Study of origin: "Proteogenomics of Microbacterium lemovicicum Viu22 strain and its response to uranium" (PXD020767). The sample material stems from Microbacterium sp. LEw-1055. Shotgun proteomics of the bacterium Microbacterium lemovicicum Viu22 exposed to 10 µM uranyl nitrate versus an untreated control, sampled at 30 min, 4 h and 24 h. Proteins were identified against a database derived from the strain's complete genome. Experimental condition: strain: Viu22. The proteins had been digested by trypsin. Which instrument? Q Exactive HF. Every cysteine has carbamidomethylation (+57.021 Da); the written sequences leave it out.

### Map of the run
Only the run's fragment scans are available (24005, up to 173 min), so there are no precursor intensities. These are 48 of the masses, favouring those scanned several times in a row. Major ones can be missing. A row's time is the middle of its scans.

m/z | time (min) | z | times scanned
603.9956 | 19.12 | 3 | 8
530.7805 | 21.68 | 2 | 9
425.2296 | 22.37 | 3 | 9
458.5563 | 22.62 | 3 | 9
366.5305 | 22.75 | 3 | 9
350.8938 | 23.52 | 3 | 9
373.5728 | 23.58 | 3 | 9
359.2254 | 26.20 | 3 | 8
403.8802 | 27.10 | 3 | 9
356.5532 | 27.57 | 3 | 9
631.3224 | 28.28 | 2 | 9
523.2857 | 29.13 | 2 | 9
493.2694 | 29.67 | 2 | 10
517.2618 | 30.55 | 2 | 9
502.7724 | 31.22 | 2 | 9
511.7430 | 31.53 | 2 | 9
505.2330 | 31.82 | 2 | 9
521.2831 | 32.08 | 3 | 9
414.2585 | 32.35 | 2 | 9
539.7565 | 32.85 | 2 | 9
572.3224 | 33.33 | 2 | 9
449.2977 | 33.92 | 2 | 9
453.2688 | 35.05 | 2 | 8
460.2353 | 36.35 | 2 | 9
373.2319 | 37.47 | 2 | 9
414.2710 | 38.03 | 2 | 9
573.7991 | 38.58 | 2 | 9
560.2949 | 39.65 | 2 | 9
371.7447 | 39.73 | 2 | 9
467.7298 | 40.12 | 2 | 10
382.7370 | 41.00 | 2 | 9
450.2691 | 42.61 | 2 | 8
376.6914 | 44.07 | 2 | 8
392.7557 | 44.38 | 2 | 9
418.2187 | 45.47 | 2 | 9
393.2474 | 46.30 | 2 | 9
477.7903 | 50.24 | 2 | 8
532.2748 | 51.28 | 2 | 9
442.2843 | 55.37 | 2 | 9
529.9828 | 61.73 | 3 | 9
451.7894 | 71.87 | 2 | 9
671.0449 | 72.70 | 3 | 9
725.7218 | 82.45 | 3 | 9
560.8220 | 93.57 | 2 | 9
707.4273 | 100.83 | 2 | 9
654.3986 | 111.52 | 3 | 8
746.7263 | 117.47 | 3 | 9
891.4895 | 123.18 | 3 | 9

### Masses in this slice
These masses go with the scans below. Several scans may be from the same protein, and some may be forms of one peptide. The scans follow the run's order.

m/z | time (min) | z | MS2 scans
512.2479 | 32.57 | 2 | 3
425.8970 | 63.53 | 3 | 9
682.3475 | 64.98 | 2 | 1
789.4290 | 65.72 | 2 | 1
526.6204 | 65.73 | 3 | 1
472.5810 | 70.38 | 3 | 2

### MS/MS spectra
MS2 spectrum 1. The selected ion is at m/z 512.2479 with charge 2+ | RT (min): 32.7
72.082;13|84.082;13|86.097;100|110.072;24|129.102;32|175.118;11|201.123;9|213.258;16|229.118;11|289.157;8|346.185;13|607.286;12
Match: IDTSNFGGGR, 99%
Peak identities: 86.097 immonium L/I | 175.118 y1 | 201.123 a2 | 229.118 b2 | 289.157 y3 | 346.185 y4 | 607.286 y6

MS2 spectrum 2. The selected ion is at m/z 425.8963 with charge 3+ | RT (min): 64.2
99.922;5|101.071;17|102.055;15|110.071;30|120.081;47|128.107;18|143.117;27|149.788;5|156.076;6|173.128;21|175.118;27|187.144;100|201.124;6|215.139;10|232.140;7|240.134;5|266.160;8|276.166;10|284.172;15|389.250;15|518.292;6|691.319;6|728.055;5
Match: unknown

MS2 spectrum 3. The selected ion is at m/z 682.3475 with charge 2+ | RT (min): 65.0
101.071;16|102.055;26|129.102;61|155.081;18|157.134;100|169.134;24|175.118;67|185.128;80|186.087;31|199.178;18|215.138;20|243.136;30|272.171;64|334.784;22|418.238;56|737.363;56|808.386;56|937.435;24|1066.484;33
Match: ALIEEAGFDGSVR, 99%
Peak identities: 102.055 immonium E | 157.134 a2 | 175.118 y1 | 185.128 b2 | 215.138 int(IE-CO) | 243.136 int(IE) | 418.238 y4 | 737.363 y7 | 808.386 y8 | 937.435 y9 | 1066.484 y10

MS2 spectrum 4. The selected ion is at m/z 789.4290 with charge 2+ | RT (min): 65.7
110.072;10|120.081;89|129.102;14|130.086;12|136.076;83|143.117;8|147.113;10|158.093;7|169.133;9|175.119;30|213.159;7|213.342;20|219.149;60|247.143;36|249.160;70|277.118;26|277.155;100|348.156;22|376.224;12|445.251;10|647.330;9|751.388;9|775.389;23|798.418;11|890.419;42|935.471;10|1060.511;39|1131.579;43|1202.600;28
Match: YLVAPVHFAAQYAK, 90%
Peak identities: 110.072 immonium H | 120.081 immonium F | 129.102 y1-H2O | 130.086 y1-NH3 | 136.076 immonium Y | 147.113 y1 | 213.159 int(LV) | 249.160 a2 | 277.155 b2 | 376.224 b3 | 798.418 y7 | 935.471 y8 | 1131.579 y10
Likely co-fragmented peptide: VFEAAGIDQAMAAQR [z=2] - 175.119 y1 | 247.143 b2 | 445.251 y4 | 647.330 y6 | 775.389 y7 | 890.419 y8 | 1202.600 y12

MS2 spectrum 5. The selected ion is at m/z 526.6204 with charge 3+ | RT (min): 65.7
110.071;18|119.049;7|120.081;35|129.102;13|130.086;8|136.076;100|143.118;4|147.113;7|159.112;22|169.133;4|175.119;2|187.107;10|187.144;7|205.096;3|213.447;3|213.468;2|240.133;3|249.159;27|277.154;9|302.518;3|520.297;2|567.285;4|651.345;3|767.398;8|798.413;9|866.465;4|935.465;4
The same neutral mass as scan 4, at another charge and at about the same time. The peaks in common include scan 4's b2, y1, y7 and y8.
Match: YLVAPVHFAAQYAK, 90%
Peak identities: 110.071 immonium H | 120.081 immonium F | 129.102 y1-H2O | 130.086 y1-NH3 | 136.076 immonium Y | 147.113 y1 | 249.159 a2 | 277.154 b2 | 651.345 y6 | 798.413 y7 | 935.465 y8

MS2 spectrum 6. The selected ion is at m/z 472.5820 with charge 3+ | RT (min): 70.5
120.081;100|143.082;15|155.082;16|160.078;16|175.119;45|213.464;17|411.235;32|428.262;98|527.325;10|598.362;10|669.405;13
Match: EAADAAFAAAVPGVR, 90%
Peak identities: 120.081 immonium F | 143.082 int(AA) | 155.082 int(PG) | 175.119 y1 | 411.235 y4-NH3 | 428.262 y4 | 527.325 y5 | 598.362 y6 | 669.405 y7

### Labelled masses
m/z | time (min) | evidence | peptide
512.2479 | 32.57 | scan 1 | IDTSNFGGGR
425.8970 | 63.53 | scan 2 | unknown
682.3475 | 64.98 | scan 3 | ALIEEAGFDGSVR
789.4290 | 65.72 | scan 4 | YLVAPVHFAAQYAK
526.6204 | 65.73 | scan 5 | YLVAPVHFAAQYAK
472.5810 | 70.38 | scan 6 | EAADAAFAAAVPGVR